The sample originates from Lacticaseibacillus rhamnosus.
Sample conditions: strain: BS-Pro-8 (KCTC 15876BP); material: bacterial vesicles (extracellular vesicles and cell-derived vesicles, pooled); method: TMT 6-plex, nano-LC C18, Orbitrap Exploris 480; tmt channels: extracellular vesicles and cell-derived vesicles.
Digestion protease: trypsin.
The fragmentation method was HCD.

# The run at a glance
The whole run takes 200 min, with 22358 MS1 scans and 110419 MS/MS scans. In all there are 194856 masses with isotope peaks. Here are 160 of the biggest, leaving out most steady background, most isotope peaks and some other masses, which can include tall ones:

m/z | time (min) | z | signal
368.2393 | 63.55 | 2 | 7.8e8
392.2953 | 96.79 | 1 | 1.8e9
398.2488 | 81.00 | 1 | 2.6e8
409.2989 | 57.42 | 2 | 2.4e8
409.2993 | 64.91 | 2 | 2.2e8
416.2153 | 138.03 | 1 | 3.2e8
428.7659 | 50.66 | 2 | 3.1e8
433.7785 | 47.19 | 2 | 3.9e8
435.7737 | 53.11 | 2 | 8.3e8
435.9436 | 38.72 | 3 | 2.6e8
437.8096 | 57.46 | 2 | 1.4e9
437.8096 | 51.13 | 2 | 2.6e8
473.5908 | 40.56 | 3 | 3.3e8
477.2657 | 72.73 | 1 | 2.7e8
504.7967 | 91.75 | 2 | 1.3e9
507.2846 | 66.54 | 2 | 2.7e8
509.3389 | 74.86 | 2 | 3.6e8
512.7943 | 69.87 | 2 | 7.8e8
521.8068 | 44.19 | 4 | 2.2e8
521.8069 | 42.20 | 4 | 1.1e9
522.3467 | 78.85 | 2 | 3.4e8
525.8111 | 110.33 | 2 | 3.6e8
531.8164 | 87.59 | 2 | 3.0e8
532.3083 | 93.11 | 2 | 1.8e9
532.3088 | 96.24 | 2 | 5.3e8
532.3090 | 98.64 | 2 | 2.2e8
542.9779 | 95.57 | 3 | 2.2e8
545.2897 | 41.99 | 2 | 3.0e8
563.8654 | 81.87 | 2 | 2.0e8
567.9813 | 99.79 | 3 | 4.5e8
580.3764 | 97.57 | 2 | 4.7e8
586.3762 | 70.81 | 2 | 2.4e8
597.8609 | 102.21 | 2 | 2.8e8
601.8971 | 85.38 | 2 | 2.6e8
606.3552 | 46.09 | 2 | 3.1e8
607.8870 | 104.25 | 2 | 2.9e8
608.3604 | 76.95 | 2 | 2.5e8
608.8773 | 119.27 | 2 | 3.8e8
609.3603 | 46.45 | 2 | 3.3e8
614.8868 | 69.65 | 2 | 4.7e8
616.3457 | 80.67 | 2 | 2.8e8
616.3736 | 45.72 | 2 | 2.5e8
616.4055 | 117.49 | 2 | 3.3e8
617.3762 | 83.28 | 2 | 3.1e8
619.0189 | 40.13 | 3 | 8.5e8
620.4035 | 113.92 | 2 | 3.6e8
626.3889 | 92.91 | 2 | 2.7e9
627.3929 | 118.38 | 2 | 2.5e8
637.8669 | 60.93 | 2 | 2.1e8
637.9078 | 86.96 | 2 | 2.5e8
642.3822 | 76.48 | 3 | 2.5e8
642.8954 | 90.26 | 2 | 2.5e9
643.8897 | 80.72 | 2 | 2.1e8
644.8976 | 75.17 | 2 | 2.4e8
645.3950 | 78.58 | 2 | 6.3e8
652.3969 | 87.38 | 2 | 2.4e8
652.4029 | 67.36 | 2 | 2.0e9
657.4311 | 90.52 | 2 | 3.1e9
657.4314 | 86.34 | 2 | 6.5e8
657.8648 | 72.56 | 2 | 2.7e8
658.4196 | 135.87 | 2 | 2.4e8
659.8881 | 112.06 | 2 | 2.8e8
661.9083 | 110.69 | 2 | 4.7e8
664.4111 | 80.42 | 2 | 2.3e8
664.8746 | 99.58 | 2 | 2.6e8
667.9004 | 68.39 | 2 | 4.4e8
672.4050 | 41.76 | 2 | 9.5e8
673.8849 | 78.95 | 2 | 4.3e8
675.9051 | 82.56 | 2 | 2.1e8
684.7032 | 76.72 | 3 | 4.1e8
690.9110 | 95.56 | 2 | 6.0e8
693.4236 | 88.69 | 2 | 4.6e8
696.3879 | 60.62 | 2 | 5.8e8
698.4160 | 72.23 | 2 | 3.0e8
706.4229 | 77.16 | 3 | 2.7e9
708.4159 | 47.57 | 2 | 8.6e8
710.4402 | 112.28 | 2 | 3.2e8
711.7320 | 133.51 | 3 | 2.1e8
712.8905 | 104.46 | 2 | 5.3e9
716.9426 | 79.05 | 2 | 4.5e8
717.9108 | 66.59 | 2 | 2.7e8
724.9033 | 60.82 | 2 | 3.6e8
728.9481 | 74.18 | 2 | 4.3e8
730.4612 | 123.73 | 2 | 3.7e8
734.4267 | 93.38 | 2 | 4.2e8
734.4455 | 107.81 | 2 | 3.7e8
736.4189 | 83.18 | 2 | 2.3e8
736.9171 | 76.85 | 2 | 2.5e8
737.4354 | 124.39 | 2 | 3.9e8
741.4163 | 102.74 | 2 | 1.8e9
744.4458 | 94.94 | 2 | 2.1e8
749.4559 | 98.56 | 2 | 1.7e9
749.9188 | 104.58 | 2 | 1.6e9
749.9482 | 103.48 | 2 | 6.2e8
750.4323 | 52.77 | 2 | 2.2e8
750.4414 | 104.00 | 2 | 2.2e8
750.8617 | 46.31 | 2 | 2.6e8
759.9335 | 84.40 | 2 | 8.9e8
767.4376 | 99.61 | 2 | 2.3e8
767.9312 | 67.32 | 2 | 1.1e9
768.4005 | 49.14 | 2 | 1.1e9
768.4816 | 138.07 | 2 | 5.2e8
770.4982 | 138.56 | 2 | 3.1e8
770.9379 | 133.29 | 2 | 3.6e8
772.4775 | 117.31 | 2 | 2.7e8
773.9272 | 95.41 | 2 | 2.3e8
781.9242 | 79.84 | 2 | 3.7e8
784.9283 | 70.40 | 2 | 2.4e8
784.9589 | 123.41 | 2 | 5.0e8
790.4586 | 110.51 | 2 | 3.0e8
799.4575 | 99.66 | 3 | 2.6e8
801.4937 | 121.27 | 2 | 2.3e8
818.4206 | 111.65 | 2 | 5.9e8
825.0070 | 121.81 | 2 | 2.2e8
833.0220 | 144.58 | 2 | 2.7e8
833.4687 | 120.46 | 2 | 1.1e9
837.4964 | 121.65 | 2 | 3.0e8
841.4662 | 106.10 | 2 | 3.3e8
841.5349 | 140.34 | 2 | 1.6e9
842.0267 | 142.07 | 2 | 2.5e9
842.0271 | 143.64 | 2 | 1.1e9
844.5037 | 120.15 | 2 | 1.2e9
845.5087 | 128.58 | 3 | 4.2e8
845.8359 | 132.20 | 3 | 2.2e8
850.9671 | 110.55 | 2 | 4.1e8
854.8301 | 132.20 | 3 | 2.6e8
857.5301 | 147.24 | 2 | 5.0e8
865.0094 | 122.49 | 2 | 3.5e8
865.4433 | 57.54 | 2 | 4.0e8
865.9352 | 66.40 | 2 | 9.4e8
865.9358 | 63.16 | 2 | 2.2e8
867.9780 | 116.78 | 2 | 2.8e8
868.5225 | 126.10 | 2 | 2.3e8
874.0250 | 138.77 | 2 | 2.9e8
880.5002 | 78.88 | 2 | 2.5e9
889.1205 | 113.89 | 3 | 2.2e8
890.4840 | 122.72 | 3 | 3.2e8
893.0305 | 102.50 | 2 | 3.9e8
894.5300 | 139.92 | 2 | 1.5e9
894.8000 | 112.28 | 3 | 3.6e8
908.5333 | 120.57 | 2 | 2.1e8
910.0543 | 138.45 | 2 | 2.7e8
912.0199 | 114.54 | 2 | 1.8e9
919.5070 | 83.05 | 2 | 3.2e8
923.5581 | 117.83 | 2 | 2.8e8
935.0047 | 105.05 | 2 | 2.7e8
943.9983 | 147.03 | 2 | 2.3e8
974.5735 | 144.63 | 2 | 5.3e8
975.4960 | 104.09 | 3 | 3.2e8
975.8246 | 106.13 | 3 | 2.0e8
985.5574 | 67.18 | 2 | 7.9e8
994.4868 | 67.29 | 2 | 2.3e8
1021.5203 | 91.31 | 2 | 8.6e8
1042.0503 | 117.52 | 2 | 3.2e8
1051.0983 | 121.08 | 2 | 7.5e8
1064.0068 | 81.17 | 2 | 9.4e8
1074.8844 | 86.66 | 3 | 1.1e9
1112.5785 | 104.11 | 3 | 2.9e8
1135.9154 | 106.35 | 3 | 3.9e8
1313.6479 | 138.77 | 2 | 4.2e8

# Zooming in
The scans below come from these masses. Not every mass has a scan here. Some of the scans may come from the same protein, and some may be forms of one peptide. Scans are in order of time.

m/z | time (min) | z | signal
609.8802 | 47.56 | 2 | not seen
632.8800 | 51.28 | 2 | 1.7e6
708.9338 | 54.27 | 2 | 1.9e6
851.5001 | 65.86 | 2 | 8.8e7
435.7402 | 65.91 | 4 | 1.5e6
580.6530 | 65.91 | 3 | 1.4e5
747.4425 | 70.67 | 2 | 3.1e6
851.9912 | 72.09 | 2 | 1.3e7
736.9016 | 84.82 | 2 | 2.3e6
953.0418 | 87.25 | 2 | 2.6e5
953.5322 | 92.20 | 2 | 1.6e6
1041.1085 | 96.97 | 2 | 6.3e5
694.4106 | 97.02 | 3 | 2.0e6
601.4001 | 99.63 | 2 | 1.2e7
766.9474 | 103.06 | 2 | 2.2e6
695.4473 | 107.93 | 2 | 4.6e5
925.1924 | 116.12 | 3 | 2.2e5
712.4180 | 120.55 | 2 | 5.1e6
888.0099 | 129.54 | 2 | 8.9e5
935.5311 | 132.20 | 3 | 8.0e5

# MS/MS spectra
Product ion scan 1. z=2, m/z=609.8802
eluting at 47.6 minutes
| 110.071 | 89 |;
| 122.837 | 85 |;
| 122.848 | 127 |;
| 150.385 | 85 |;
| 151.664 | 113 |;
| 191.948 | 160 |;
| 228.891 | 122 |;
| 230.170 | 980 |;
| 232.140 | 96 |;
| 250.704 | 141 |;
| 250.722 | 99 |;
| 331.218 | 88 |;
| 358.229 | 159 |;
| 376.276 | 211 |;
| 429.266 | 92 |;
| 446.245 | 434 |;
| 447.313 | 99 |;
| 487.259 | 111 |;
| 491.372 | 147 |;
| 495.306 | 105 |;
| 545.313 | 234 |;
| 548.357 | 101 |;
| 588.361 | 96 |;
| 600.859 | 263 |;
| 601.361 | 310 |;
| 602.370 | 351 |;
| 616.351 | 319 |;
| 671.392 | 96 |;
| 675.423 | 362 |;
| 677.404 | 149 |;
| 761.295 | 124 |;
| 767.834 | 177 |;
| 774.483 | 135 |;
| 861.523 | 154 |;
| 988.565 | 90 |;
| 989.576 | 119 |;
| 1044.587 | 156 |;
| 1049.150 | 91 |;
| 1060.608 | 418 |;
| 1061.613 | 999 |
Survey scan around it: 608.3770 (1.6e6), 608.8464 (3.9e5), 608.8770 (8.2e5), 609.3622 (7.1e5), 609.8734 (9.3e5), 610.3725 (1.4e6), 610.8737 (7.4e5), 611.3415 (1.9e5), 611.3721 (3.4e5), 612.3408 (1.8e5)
Fragment annotation: y1 +K(tmt) 376.276, y2 +A 447.313, y3 +T 548.357, y4 +E 677.404, y6 +AL 861.523, b1 +(tmt)-Q 358.229, b2 +A 429.266, b4 +LE 671.392, precursor-NH3^2+ 601.361, tag ion 230.170
Interpretation: (tmt)-QALETAK(tmt) (firm, 99%)
Source protein: P-type Cu(+) transporter (BWR10_08535, A0AAX0K2A6)

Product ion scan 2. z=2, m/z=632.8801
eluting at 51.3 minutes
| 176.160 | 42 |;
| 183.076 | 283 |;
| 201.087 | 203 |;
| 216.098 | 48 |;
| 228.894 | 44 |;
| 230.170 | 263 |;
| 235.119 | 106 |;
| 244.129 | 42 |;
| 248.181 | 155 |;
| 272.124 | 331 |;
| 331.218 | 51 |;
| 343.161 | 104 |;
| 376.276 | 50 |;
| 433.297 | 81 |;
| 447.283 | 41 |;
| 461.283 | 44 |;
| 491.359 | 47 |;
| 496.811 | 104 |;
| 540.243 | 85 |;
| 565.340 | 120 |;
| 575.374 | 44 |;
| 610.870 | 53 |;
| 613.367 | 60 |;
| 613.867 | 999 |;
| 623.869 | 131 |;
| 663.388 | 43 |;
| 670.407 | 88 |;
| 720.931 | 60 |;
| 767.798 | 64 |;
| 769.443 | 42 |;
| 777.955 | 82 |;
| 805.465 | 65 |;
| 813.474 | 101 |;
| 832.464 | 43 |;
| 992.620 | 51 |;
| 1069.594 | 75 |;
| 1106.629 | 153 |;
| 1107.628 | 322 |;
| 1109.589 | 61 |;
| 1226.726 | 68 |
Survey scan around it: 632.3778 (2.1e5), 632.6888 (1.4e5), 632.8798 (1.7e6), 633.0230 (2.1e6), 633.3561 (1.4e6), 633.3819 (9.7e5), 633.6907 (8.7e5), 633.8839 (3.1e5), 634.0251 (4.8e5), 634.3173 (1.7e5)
Fragment annotation: y1 +K(tmt) 376.276, y2 +G 433.297, y4 +TE 663.388, b1 +(tmt)-T 331.218, b6 832.464, precursor-H2O^2+ 623.869, tag ion 230.170
Interpretation: (tmt)-TGTLTEGK(tmt) (good, 90%)
Source protein: P-type Cu(+) transporter (BWR10_08535, A0AAX0K2A6)

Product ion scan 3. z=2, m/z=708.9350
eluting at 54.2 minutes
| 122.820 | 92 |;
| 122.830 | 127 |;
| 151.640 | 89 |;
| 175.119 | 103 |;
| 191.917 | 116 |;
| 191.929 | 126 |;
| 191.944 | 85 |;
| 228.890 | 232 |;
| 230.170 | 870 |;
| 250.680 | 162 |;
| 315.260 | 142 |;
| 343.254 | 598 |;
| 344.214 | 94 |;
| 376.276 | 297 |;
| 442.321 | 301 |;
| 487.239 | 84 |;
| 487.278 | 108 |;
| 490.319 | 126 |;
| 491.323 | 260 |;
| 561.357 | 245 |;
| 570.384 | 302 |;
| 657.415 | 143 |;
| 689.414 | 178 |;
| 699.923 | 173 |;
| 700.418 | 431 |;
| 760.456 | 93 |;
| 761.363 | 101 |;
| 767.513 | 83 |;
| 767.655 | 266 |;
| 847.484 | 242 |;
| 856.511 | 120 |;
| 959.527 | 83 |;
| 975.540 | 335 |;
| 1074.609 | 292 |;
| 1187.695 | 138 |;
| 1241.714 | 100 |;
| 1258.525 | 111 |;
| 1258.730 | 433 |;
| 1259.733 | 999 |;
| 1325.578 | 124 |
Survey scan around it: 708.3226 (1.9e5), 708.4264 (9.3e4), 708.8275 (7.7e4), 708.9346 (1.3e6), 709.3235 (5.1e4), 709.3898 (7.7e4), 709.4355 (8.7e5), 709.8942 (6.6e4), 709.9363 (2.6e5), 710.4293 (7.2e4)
Fragment annotation: y1 +K(tmt) 376.276, y2 +N 490.319, y3 +A 561.357, y4 +Q 689.414, y5 +A 760.456, y6 +S 847.484, y7 +Q 975.540, y8 +V 1074.609, b1 +(tmt)-L 343.254, b2 +V 442.321, b3 +Q 570.384, b4 +S 657.415, b6 +AQ 856.511, a1 315.260, precursor-H2O^2+ 699.923, precursor-NH3^2+ 700.418, tag ion 230.170
Interpretation: (tmt)-LVQSAQANK(tmt) (firm, 99%)
Source protein: P-type Cu(+) transporter (BWR10_08535, A0AAX0K2A6)

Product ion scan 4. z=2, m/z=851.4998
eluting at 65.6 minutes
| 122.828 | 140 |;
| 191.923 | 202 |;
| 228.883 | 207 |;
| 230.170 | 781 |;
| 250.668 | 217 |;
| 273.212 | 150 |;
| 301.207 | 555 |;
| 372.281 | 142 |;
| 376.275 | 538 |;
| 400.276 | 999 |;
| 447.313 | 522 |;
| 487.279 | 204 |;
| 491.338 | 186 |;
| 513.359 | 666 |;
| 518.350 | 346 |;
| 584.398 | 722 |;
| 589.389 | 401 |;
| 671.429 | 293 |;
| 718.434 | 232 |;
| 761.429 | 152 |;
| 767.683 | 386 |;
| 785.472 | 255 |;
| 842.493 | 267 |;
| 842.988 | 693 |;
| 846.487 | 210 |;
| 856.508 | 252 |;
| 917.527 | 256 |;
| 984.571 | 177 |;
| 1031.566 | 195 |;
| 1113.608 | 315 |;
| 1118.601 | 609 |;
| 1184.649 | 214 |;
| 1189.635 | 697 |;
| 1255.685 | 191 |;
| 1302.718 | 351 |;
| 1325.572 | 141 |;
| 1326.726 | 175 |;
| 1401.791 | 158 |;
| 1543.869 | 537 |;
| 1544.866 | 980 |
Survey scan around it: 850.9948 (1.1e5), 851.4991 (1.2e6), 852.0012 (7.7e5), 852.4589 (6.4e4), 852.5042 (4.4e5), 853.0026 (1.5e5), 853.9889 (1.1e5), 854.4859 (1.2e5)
Fragment annotation: y1 +K(tmt) 376.275, y2 +A 447.313, y3 +A 518.350, y4 +A 589.389, y5 +E 718.434, y6 +Q 846.487, y7 +A 917.527, y8 +N 1031.566, y9 +S 1118.601, y10 +A 1189.635, y11 +I 1302.718, y12 +V 1401.791, b1 +(tmt)-A 301.207, b2 +V 400.276, b3 +I 513.359, b4 +A 584.398, b5 +S 671.429, b6 +N 785.472, b7 +A 856.508, b8 +Q 984.571, b9 +E 1113.608, b10 +A 1184.649, b11 +A 1255.685, b12 +A 1326.726, a1 273.212, a2 372.281, precursor-H2O^2+ 842.493, precursor-NH3^2+ 842.988, tag ion 230.170
Interpretation: (tmt)-AVIASNAQEAAAK(tmt) (firm, 99%)
Source protein: Pyruvate kinase (pyk, A0A7Y7UHL5)

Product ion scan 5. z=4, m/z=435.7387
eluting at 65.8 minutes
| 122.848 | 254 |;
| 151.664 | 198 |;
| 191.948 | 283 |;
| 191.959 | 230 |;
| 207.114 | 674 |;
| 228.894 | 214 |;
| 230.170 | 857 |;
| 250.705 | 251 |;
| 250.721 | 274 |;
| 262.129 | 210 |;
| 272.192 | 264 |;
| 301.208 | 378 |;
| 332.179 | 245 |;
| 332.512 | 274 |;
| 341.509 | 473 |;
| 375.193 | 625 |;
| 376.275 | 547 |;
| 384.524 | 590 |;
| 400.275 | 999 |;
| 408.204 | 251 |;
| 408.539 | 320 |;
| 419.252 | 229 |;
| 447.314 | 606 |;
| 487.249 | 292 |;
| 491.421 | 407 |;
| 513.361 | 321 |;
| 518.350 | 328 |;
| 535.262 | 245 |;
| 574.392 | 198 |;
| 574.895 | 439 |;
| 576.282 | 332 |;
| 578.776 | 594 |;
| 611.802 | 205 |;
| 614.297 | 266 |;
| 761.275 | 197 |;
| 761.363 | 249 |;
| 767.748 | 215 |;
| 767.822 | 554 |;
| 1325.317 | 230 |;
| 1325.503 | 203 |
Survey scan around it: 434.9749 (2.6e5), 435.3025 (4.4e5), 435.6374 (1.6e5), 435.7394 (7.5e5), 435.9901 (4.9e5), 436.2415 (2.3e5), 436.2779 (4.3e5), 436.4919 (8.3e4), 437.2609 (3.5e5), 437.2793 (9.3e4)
Against scan 4, this peptide measures about 37.94 Da heavier. Recurring here: scan 4's b1, b2, b3, y1, y2 and y3.
Fragment annotation: y1 +K(tmt) 376.275, y2 +A 447.314, y3 +A 518.350, y8^2+ 535.262, y9^2+ +S 578.776, y10^2+ +A 614.297, b1 +(tmt)-A 301.208, b2 +V 400.275, b3 +I 513.361, tag ion 230.170
Interpretation: (tmt)-AVIASNAQEAAAK(tmt) + a calcium ion in place of two protons (+37.947 Da) (site open) (good, 90%)
Source protein: Pyruvate kinase (pyk, A0A7Y7UHL5)

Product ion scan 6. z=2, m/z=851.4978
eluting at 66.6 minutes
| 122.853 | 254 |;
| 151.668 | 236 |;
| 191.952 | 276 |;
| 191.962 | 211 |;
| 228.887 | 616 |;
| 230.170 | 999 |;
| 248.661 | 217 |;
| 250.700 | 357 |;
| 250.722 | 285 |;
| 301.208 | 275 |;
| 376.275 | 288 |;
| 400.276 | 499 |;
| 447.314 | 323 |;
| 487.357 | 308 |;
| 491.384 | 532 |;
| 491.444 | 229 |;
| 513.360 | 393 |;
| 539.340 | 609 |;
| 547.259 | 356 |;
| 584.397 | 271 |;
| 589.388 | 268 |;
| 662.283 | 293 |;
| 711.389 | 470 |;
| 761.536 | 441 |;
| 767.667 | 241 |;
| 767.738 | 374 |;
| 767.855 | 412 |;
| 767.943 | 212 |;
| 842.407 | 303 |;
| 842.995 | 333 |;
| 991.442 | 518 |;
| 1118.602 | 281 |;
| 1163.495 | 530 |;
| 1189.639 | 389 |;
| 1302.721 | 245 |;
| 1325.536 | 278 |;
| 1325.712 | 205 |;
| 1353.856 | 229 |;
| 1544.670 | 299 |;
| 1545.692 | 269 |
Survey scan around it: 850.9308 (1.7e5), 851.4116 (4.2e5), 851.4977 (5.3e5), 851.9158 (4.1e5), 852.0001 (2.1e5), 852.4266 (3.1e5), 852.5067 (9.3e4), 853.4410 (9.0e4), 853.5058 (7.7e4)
The same precursor as scan 4. Recurring here: that scan's b3, b4, y1, y2, y4, y9, y10 and y11.
Fragment annotation: y1 +K(tmt) 376.275, y2 +A 447.314, y4 +AA 589.388, y9 1118.602, y10 +A 1189.639, y11 +I 1302.721, b1 +(tmt)-A 301.208, b2 +V 400.276, b3 +I 513.360, b4 +A 584.397, tag ion 230.170
Interpretation: (tmt)-AVIASNAQEAAAK(tmt) (firm, 99%)
Source protein: Pyruvate kinase (pyk, A0A7Y7UHL5)

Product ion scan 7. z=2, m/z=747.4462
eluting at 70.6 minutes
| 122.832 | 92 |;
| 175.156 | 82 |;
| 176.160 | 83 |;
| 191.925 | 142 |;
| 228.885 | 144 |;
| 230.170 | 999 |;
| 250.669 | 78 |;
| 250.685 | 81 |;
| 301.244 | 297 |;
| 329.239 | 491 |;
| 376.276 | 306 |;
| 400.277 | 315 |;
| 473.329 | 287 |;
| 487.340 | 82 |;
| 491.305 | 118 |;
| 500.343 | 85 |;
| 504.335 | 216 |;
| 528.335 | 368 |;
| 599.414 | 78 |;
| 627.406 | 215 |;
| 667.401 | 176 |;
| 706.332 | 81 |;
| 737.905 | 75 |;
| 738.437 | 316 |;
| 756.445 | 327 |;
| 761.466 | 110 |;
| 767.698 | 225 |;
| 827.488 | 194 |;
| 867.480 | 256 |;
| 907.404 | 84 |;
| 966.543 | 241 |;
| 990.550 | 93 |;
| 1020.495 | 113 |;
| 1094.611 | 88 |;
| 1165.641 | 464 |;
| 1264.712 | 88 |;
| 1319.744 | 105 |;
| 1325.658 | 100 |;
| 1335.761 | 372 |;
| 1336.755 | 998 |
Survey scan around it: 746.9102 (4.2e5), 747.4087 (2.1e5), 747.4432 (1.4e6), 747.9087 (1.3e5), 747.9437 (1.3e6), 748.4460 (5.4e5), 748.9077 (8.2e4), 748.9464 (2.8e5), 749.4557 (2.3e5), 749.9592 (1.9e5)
Fragment annotation: y1 +K(tmt) 376.276, y2 +Q 504.335, y3 +Y 667.401, y4 +A 738.437, y5 +E 867.480, y6 +V 966.543, y7 +Q 1094.611, y8 +A 1165.641, b1 +(tmt)-V 329.239, b2 +A 400.277, b3 +Q 528.335, b4 +V 627.406, b5 +E 756.445, b6 +A 827.488, b7 +Y 990.550, a1 301.244, a3 500.343, a4 599.414, tag ion 230.170
Interpretation: (tmt)-VAQVEAYQK(tmt) (good, 90%)
Source protein: P-type Cu(+) transporter (BWR10_08535, A0AAX0K2A6)

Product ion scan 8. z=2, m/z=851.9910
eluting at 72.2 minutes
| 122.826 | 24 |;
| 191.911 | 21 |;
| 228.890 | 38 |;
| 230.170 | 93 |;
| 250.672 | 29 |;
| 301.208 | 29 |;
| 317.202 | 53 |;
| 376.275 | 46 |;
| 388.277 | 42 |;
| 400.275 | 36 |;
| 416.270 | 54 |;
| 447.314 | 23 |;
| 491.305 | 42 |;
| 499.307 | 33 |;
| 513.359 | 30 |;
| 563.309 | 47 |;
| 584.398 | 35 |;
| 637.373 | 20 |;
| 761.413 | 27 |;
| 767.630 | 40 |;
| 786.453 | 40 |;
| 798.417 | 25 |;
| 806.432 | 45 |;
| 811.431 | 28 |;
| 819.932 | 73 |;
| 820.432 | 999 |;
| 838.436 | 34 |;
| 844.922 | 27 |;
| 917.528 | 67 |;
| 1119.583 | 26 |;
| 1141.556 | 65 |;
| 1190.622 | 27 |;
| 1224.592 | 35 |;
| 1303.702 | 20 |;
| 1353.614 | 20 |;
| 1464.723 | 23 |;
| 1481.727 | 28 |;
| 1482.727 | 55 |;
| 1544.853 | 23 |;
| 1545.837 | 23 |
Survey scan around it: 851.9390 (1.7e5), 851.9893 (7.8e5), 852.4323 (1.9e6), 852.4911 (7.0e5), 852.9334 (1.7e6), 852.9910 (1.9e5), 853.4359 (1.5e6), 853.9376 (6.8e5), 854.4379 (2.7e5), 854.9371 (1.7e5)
Compared with scan 4, the neutral mass is about 0.98 Da heavier. Recurring here: scan 4's b1, b2, b3, b4, y1, y2 and y7. Moved by the same mass: scan 4's b6 to 786.453, y9 to 1119.583, y10 to 1190.622, y11 to 1303.702.
Fragment annotation: y1 +K(tmt) 376.275, y2 +A 447.314, y7 917.528, y9 +SN(deam) 1119.583, y10 +A 1190.622, y11 +I 1303.702, b1 +(tmt)-A 301.208, b2 +V 400.275, b3 +I 513.359, b4 +A 584.398, b6 +SN(deam) 786.453, tag ion 230.170
Interpretation: (tmt)-AVIASN(deam)AQEAAAK(tmt) (firm, 98%)
Source protein: Pyruvate kinase (pyk, A0A7Y7UHL5)

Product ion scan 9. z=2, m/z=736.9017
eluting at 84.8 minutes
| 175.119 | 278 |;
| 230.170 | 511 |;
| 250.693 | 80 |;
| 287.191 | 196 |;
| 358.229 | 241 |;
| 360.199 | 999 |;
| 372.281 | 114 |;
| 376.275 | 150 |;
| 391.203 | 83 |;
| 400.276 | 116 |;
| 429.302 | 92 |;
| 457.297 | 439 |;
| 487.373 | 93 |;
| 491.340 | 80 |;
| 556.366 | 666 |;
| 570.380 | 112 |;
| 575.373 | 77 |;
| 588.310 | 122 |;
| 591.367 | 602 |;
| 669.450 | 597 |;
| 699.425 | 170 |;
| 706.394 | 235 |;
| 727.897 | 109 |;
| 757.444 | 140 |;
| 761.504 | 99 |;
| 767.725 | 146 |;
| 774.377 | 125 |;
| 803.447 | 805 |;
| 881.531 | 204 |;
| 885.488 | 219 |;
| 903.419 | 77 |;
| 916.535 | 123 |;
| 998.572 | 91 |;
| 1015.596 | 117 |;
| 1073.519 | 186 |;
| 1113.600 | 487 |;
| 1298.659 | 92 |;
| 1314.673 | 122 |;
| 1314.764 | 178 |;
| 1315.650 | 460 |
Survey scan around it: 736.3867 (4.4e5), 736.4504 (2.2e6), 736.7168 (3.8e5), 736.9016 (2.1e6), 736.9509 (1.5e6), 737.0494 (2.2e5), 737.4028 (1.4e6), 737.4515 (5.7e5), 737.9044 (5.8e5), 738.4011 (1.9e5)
Fragment annotation: y1 +R 175.119, y3 +GQ 360.199, y5 +ID 588.310, y7 +GE 774.377, y8 +E 903.419, y10 +GL 1073.519, b1 +(tmt)-G 287.191, b2 +I 400.276, b3 +G 457.297, b4 +L 570.380, b5 +E 699.425, b7 +GE 885.488, b8 +I 998.572, b9 +D 1113.600, a2 372.281, a3 429.302, precursor-H2O^2+ 727.897, tag ion 230.170
Interpretation: (tmt)-GIGLEGEIDGQR (firm, 99%)
Source protein: P-type Cu(+) transporter (BWR10_08535, A0AAX0K2A6)

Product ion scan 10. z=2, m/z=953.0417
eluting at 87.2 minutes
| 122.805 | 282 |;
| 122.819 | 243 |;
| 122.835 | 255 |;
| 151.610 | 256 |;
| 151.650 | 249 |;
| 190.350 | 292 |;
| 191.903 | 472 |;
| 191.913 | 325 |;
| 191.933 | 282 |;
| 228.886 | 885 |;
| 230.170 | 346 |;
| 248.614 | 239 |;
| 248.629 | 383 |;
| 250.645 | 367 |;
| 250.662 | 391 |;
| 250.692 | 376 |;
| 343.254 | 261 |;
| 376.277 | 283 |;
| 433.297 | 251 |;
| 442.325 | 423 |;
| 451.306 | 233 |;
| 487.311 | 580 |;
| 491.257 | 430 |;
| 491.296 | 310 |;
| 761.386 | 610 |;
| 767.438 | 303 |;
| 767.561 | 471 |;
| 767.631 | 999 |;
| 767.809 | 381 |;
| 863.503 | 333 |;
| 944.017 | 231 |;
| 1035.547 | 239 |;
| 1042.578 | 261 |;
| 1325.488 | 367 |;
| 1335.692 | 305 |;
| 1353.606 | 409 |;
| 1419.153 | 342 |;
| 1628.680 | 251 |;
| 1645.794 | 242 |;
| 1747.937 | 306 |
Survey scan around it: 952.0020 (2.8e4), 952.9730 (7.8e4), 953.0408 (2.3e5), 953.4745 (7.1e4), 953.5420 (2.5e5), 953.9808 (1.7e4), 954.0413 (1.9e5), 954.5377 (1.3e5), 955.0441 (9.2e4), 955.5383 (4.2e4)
Fragment annotation: y1 +K(tmt) 376.277, y2 +G 433.297, y6 863.503, y8 +GD 1035.547, y12 1335.692, b1 +(tmt)-L 343.254, b2 +V 442.325, b9 1042.578, precursor-H2O^2+ 944.017, tag ion 230.170
Interpretation: (tmt)-LVQGSGVGDESTIGK(tmt) (firm, 99%)
Source protein: Pyruvate kinase (pyk, A0A7Y7UHL5)

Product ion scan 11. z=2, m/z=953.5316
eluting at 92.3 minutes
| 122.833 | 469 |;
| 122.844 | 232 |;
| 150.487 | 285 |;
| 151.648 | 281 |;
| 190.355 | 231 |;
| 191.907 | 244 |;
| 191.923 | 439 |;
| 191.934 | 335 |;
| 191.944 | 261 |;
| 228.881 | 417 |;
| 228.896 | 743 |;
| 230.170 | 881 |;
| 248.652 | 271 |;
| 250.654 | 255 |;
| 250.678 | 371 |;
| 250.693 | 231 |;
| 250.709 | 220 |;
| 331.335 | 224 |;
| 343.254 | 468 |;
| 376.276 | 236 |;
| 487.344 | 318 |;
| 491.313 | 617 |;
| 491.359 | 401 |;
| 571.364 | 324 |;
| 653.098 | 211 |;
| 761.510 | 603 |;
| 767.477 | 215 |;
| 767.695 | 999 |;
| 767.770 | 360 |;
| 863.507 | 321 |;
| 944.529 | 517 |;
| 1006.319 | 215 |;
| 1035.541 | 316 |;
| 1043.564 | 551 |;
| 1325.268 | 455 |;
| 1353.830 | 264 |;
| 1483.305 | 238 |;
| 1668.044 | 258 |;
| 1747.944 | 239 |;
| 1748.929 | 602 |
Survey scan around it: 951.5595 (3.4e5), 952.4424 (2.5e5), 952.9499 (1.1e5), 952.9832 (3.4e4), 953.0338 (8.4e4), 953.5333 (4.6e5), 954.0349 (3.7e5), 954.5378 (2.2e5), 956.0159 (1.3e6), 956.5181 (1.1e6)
Compared with scan 10, the neutral mass is about 0.98 Da heavier. Recurring here: that scan's b1, y1, y6 and y8. Moved by the same mass: scan 10's b9 to 1043.564.
Fragment annotation: y1 +K(tmt) 376.276, y6 863.507, y8 +GD 1035.541, b1 +(tmt)-L 343.254, b3 +VQ(deam) 571.364, b9 1043.564, precursor-H2O^2+ 944.529, tag ion 230.170
Interpretation: (tmt)-LVQ(deam)GSGVGDESTIGK(tmt) (fair, 65%) or other (speculative, 35%)
Source protein: Pyruvate kinase (pyk, A0A7Y7UHL5), if the peptide is right

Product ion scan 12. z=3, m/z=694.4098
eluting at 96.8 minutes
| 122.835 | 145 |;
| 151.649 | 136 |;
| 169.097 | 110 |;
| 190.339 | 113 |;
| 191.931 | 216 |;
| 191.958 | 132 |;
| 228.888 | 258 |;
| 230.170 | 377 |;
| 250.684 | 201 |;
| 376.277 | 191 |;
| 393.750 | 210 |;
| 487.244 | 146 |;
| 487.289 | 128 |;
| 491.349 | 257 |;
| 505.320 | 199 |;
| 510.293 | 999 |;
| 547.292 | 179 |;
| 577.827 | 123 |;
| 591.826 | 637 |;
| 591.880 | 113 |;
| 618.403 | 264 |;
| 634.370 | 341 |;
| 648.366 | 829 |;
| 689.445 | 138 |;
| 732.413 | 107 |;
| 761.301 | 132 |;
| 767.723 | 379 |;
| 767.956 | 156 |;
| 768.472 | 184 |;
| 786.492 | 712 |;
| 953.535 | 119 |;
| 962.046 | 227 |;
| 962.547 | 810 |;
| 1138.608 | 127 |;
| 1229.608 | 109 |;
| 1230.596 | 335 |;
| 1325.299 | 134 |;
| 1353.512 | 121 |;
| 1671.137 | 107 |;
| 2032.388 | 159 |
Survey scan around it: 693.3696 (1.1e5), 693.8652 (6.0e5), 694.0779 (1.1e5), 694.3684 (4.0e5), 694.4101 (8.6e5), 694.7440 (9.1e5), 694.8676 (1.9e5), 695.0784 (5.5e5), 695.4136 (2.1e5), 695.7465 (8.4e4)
Fragment annotation: y1 +K(tmt) 376.277, y2 +E 505.320, y3 +I 618.403, y4 +A 689.445, y5 +P 786.492, y5^2+ 393.750, b3 +(tmt)-TTD 547.292, b5^2+ +K(tmt)D 510.293, b6^2+ +Y 591.826, b7^2+ +L 648.366, b9^2+ +PA 732.413, int(PA) 169.097, tag ion 230.170
Interpretation: (tmt)-TTDK(tmt)DYLPAIEK(tmt) (firm, 99%)
Source protein: Pyruvate kinase (pyk, A0A7Y7UHL5)

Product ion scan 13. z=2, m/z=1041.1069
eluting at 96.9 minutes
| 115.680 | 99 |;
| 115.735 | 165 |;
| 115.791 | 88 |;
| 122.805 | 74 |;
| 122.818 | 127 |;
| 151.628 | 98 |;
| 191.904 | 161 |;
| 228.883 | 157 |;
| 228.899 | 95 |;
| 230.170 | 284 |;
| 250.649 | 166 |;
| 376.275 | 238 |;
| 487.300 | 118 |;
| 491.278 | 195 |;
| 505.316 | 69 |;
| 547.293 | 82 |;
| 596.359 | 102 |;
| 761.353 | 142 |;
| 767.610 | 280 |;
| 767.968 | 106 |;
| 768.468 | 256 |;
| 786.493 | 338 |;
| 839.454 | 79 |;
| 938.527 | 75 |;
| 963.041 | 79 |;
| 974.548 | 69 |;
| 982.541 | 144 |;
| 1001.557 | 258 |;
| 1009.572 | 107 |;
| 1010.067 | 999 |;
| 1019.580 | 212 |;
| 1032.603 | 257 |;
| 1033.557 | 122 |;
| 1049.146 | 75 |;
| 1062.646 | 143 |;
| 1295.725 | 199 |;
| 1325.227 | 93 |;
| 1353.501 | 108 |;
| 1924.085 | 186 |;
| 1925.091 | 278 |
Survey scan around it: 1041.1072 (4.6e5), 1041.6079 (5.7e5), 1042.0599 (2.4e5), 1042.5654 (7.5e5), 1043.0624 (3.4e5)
Same neutral mass as scan 12, at another charge and at about the same time. Shared peaks include scan 12's b3, y1, y2 and y5.
Fragment annotation: y1 +K(tmt) 376.275, y2 +E 505.316, y5 +PAI 786.493, y7 +YL 1062.646, y9^2+ +K(tmt)D 767.968, b3 +(tmt)-TTD 547.293, b5 +K(tmt)D 1019.580, b7 +YL 1295.725, precursor-NH3^2+ 1032.603, tag ion 230.170
Interpretation: (tmt)-TTDK(tmt)DYLPAIEK(tmt) (good, 90%)
Source protein: Pyruvate kinase (pyk, A0A7Y7UHL5)

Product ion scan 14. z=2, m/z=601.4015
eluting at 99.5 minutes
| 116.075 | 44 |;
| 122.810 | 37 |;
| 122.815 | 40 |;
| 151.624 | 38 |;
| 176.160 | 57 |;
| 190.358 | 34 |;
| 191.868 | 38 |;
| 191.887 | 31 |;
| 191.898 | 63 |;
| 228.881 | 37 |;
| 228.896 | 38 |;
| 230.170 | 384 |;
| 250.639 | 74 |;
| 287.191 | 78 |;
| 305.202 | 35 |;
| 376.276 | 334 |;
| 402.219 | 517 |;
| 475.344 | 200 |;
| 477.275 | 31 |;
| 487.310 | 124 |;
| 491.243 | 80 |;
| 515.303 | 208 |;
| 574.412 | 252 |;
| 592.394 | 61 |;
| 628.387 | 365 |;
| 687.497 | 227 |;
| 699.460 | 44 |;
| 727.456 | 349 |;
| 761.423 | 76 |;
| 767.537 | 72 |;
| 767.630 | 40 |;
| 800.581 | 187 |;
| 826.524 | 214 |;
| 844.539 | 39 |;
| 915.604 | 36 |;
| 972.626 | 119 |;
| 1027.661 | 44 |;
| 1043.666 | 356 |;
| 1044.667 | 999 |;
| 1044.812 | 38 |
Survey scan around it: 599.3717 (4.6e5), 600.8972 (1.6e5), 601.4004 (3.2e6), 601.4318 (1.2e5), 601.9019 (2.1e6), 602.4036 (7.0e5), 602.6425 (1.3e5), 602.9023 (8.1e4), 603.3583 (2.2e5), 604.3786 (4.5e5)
Fragment annotation: y1 +K(tmt) 376.276, y2 +V 475.344, y3 +V 574.412, y4 +L 687.497, y5 +I 800.581, y6 +D 915.604, b1 +(tmt)-G 287.191, b2 +D 402.219, b3 +I 515.303, b4 +L 628.387, b5 +V 727.456, b6 +V 826.524, a3 487.310, a5 699.460, precursor-H2O^2+ 592.394, tag ion 230.170
Interpretation: (tmt)-GDILVVK(tmt) (firm, 99%)
Source protein: Pyruvate kinase (pyk, A0A7Y7UHL5)

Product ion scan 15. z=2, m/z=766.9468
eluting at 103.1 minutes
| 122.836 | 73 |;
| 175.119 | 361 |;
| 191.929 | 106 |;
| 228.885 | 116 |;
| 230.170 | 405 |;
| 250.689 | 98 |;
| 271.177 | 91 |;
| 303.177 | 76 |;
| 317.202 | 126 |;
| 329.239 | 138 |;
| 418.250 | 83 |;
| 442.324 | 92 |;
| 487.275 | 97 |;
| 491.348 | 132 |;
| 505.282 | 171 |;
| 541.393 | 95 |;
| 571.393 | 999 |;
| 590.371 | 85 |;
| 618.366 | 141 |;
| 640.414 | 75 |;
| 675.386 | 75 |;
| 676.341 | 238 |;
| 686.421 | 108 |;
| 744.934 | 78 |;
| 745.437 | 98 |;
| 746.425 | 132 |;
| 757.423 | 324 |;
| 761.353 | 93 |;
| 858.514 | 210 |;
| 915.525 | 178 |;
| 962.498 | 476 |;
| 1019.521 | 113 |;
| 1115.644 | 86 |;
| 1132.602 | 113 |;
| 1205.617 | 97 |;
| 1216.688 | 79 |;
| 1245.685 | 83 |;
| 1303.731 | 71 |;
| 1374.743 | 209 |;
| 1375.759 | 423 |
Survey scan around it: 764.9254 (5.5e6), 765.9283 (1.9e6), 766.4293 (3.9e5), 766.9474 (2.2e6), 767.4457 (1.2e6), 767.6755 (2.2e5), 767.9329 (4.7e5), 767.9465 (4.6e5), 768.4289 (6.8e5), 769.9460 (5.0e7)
Fragment annotation: y1 +R 175.119, y5 571.393, y6 +N(deam) 686.421, y9 +GAT 915.525, y11 +SI 1115.644, y12 +T 1216.688, b1 +(tmt)-S 317.202, b2 +T 418.250, b3 +S 505.282, b4 +I 618.366, b5 +G 675.386, b6 +A 746.425, b8 +TN(deam) 962.498, b9 +G 1019.521, b10 +L 1132.602, b11 +L 1245.685, y2-NH3 271.177, b3-H2O 487.275, a4 590.371, tag ion 230.170
Interpretation: (tmt)-STSIGATN(deam)GLLIR (firm, 99%)
Source protein: P-type Cu(+) transporter (BWR10_08535, A0AAX0K2A6)

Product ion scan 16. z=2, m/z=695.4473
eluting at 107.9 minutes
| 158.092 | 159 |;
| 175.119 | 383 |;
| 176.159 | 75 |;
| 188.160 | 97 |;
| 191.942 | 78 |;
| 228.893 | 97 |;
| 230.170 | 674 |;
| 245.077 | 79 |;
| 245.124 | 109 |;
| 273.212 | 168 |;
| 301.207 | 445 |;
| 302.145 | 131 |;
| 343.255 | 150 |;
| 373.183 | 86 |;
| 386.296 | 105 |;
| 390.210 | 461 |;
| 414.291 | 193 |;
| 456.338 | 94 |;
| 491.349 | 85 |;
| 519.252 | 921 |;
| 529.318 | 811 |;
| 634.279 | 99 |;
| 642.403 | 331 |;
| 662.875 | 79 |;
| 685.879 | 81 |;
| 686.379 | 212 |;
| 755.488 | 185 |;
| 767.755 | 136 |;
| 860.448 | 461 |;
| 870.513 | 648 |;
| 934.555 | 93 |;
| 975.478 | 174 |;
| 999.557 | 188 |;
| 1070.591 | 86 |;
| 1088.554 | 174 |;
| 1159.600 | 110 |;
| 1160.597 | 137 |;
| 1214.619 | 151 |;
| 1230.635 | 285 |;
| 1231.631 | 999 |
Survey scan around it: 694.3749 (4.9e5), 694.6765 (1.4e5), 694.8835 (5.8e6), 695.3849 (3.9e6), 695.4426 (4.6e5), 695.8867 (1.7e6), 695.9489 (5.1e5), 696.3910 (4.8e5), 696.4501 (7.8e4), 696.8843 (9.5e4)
Fragment annotation: y6 934.555, b1 +(tmt)-L 343.255, b2 +I 456.338, tag ion 230.170
Interpretation: (tmt)-LIYQGPLK(tmt) (good, 90%)
Source protein: Glycosyl transferase family 1 (BWR10_14090, A0AAP7FZ69)
Likely interfering peptide: (tmt)-AIDLLDEAGSR, 2+, precursor 694.88. Ions: y1 175.119, y4 390.210, b2 414.291, y5 519.252, b3 529.318, y6 634.279, b4 642.403, b5 755.488, y8 860.448, b6 870.513, y9 975.478, b7 999.557, b8 1070.591, y10 1088.554

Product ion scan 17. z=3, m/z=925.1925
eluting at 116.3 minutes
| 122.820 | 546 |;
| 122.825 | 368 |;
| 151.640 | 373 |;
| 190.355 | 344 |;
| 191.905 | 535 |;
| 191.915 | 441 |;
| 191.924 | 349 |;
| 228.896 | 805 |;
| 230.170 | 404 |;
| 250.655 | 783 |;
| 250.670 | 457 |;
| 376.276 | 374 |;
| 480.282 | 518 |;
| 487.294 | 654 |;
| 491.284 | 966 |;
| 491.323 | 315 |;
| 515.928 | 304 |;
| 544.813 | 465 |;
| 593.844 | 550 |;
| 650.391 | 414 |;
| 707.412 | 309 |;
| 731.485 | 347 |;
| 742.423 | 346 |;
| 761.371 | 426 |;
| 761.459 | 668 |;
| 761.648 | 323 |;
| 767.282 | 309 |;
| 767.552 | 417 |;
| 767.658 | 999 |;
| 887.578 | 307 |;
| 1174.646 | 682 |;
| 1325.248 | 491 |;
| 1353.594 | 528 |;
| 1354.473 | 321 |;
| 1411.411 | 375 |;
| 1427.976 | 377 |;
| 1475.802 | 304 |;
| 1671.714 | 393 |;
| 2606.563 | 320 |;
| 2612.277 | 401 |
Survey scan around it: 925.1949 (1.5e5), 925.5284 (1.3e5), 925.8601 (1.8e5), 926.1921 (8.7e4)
Fragment annotation: y1 +K(tmt) 376.276, y4 +IEI 731.485, y6 +GV 887.578, y9 +N(deam)GD 1174.646, b5^2+ 480.282, b7^2+ +QV 593.844, b8^2+ +I 650.391, b10^2+ +GG 707.412, b11-NH3^2+ 742.423, tag ion 230.170
Interpretation: (tmt)-K(tmt)AEGDQVIGGSVN(deam)GDGVIEIK(tmt) (good, 90%)
Source protein: P-type Cu(+) transporter (BWR10_08535, A0AAX0K2A6)

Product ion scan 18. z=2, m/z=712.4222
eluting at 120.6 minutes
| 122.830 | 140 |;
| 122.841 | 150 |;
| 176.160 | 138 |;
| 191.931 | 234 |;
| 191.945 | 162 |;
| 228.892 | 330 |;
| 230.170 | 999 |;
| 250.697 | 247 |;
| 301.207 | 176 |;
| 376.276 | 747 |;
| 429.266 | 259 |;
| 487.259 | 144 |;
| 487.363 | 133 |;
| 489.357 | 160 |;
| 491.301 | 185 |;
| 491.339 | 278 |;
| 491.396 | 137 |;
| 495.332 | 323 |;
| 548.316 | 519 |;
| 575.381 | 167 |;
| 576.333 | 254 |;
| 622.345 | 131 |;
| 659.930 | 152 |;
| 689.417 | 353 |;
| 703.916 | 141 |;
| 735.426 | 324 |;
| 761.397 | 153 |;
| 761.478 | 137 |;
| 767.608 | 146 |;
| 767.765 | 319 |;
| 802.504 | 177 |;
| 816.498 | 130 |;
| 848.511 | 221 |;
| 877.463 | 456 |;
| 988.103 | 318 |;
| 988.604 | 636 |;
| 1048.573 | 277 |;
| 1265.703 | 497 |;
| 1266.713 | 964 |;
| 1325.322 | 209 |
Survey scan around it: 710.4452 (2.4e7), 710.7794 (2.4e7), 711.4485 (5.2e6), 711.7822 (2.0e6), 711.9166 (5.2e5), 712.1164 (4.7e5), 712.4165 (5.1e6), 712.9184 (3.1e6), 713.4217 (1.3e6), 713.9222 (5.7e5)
Fragment annotation: y1 +K(tmt) 376.276, y2 +D 491.301, y3 +M 622.345, y4 +L 735.426, y5 +I 848.511, b1 +(tmt)-A 301.207, b2 +Q 429.266, b3 +F 576.333, b4 +I 689.417, b5 +L 802.504, b7 +MD 1048.573, precursor-NH3^2+ 703.916, tag ion 230.170
Interpretation: (tmt)-AQFILMDK(tmt) (firm, 99%)
Source protein: P-type Cu(+) transporter (BWR10_08535, A0AAX0K2A6)

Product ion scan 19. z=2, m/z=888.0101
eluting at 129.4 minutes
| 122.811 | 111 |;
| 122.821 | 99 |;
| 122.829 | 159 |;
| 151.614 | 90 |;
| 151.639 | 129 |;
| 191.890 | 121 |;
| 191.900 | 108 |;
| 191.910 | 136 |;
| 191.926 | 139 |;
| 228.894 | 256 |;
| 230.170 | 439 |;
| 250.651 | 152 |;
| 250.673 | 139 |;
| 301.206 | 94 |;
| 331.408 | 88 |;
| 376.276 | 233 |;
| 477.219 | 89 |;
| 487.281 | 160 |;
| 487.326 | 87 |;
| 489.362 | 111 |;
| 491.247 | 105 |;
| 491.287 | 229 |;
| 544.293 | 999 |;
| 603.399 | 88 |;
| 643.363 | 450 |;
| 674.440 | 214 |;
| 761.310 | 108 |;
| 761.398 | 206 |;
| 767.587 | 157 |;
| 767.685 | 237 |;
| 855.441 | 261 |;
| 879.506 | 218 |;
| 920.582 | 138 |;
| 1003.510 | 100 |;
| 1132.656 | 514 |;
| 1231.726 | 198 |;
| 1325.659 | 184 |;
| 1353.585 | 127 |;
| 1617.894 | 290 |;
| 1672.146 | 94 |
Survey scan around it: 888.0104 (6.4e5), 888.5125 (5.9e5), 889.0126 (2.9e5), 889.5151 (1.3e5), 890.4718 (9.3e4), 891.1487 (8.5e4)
Fragment annotation: y1 +K(tmt) 376.276, y2 +L 489.362, y3 +N 603.399, y4 +A 674.440, y6 +FV 920.582, y8 +PD 1132.656, y9 +V 1231.726, b1 +(tmt)-A 301.206, b3 +QD 544.293, b4 +V 643.363, b6 +PD 855.441, tag ion 230.170
Interpretation: (tmt)-AQDVPDFVANLK(tmt) (firm, 99%)
Source protein: Glycosyl transferase family 1 (BWR10_14090, A0AAP7FZ69)

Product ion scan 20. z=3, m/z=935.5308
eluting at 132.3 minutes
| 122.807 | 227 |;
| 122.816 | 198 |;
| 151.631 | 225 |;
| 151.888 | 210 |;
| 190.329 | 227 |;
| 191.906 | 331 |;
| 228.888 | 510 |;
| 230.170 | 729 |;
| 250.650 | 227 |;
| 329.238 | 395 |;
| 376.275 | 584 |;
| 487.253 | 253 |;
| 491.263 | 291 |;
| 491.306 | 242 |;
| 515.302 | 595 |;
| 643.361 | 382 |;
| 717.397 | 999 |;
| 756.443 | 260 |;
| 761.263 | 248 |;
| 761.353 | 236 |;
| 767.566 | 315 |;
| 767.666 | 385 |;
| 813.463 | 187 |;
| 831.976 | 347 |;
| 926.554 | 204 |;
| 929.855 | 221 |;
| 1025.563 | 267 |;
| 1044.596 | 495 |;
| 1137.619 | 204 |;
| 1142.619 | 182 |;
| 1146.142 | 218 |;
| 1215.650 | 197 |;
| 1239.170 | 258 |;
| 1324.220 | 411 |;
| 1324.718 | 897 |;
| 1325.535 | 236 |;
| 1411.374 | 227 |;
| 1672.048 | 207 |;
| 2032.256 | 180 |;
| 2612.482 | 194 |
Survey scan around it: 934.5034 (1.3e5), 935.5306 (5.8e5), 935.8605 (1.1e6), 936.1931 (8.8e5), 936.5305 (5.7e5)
Fragment annotation: y1 +K(tmt) 376.275, y2 +D 491.306, y4 +PE 717.397, y10^2+ 831.976, b1 +(tmt)-V 329.238, b3 +AD 515.302, b4 +Q 643.361, b5 +L 756.443, b6 +G 813.463, b7 +I 926.554, b9 +TD 1142.619, b15^2+ 1044.596, precursor-NH3^3+ 929.855, tag ion 230.170
Interpretation: (tmt)-VADQLGITDFQAELK(tmt)PEDK(tmt) (firm, 99%)
Source protein: P-type Cu(+) transporter (BWR10_08535, A0AAX0K2A6)

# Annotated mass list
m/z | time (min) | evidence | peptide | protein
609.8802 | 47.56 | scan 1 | (tmt)-QALETAK(tmt) | P-type Cu(+) transporter (A0AAX0K2A6)
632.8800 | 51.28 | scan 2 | (tmt)-TGTLTEGK(tmt) | P-type Cu(+) transporter (A0AAX0K2A6)
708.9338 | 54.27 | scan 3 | (tmt)-LVQSAQANK(tmt) | P-type Cu(+) transporter (A0AAX0K2A6)
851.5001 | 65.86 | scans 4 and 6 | (tmt)-AVIASNAQEAAAK(tmt) | pyk
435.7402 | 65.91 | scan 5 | (tmt)-AVIASNAQEAAAK(tmt) plus a calcium ion in place of two protons (+37.947 Da), site not determined | pyk
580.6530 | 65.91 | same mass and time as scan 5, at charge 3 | (tmt)-AVIASNAQEAAAK(tmt), carrying a calcium ion in place of two protons (+37.947 Da) at an undetermined site | pyk
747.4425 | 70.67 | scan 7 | (tmt)-VAQVEAYQK(tmt) | P-type Cu(+) transporter (A0AAX0K2A6)
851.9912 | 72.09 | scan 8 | (tmt)-AVIASN(deam)AQEAAAK(tmt) | pyk
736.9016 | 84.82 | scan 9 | (tmt)-GIGLEGEIDGQR | P-type Cu(+) transporter (A0AAX0K2A6)
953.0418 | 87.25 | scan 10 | (tmt)-LVQGSGVGDESTIGK(tmt) | pyk
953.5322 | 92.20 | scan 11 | (tmt)-LVQ(deam)GSGVGDESTIGK(tmt) (uncertain) | pyk, if the peptide is right
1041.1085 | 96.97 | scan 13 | (tmt)-TTDK(tmt)DYLPAIEK(tmt) | pyk
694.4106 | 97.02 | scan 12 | (tmt)-TTDK(tmt)DYLPAIEK(tmt) | pyk
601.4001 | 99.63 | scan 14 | (tmt)-GDILVVK(tmt) | pyk
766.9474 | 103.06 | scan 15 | (tmt)-STSIGATN(deam)GLLIR | P-type Cu(+) transporter (A0AAX0K2A6)
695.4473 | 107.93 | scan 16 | (tmt)-LIYQGPLK(tmt) | Glycosyl transferase family 1 (A0AAP7FZ69)
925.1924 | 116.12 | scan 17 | (tmt)-K(tmt)AEGDQVIGGSVN(deam)GDGVIEIK(tmt) | P-type Cu(+) transporter (A0AAX0K2A6)
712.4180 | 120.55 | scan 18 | (tmt)-AQFILMDK(tmt) | P-type Cu(+) transporter (A0AAX0K2A6)
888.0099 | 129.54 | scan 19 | (tmt)-AQDVPDFVANLK(tmt) | Glycosyl transferase family 1 (A0AAP7FZ69)
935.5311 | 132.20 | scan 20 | (tmt)-VADQLGITDFQAELK(tmt)PEDK(tmt) | P-type Cu(+) transporter (A0AAX0K2A6)

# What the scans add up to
- Scans 1, 2, 3, 7, 9, 15, 17, 18 and 20: 9 peptides of P-type Cu(+) transporter (BWR10_08535, A0AAX0K2A6). These scans cover residues 298-318, 334-342, 406-418, 421-427, 429-444, 502-513 and 595-622 of its 742 residues.
- Scans 4, 5, 6, 8, 10, 12, 13 and 14: 4 peptides of Pyruvate kinase (pyk, A0A7Y7UHL5). These scans cover residues 479-506 and 510-528 of its 588 residues. Scan 11 may belong here too.
- Scans 16 and 19: 2 peptides of Glycosyl transferase family 1 (BWR10_14090, A0AAP7FZ69). These scans cover residues 244-251 and 311-322 of its 369 residues.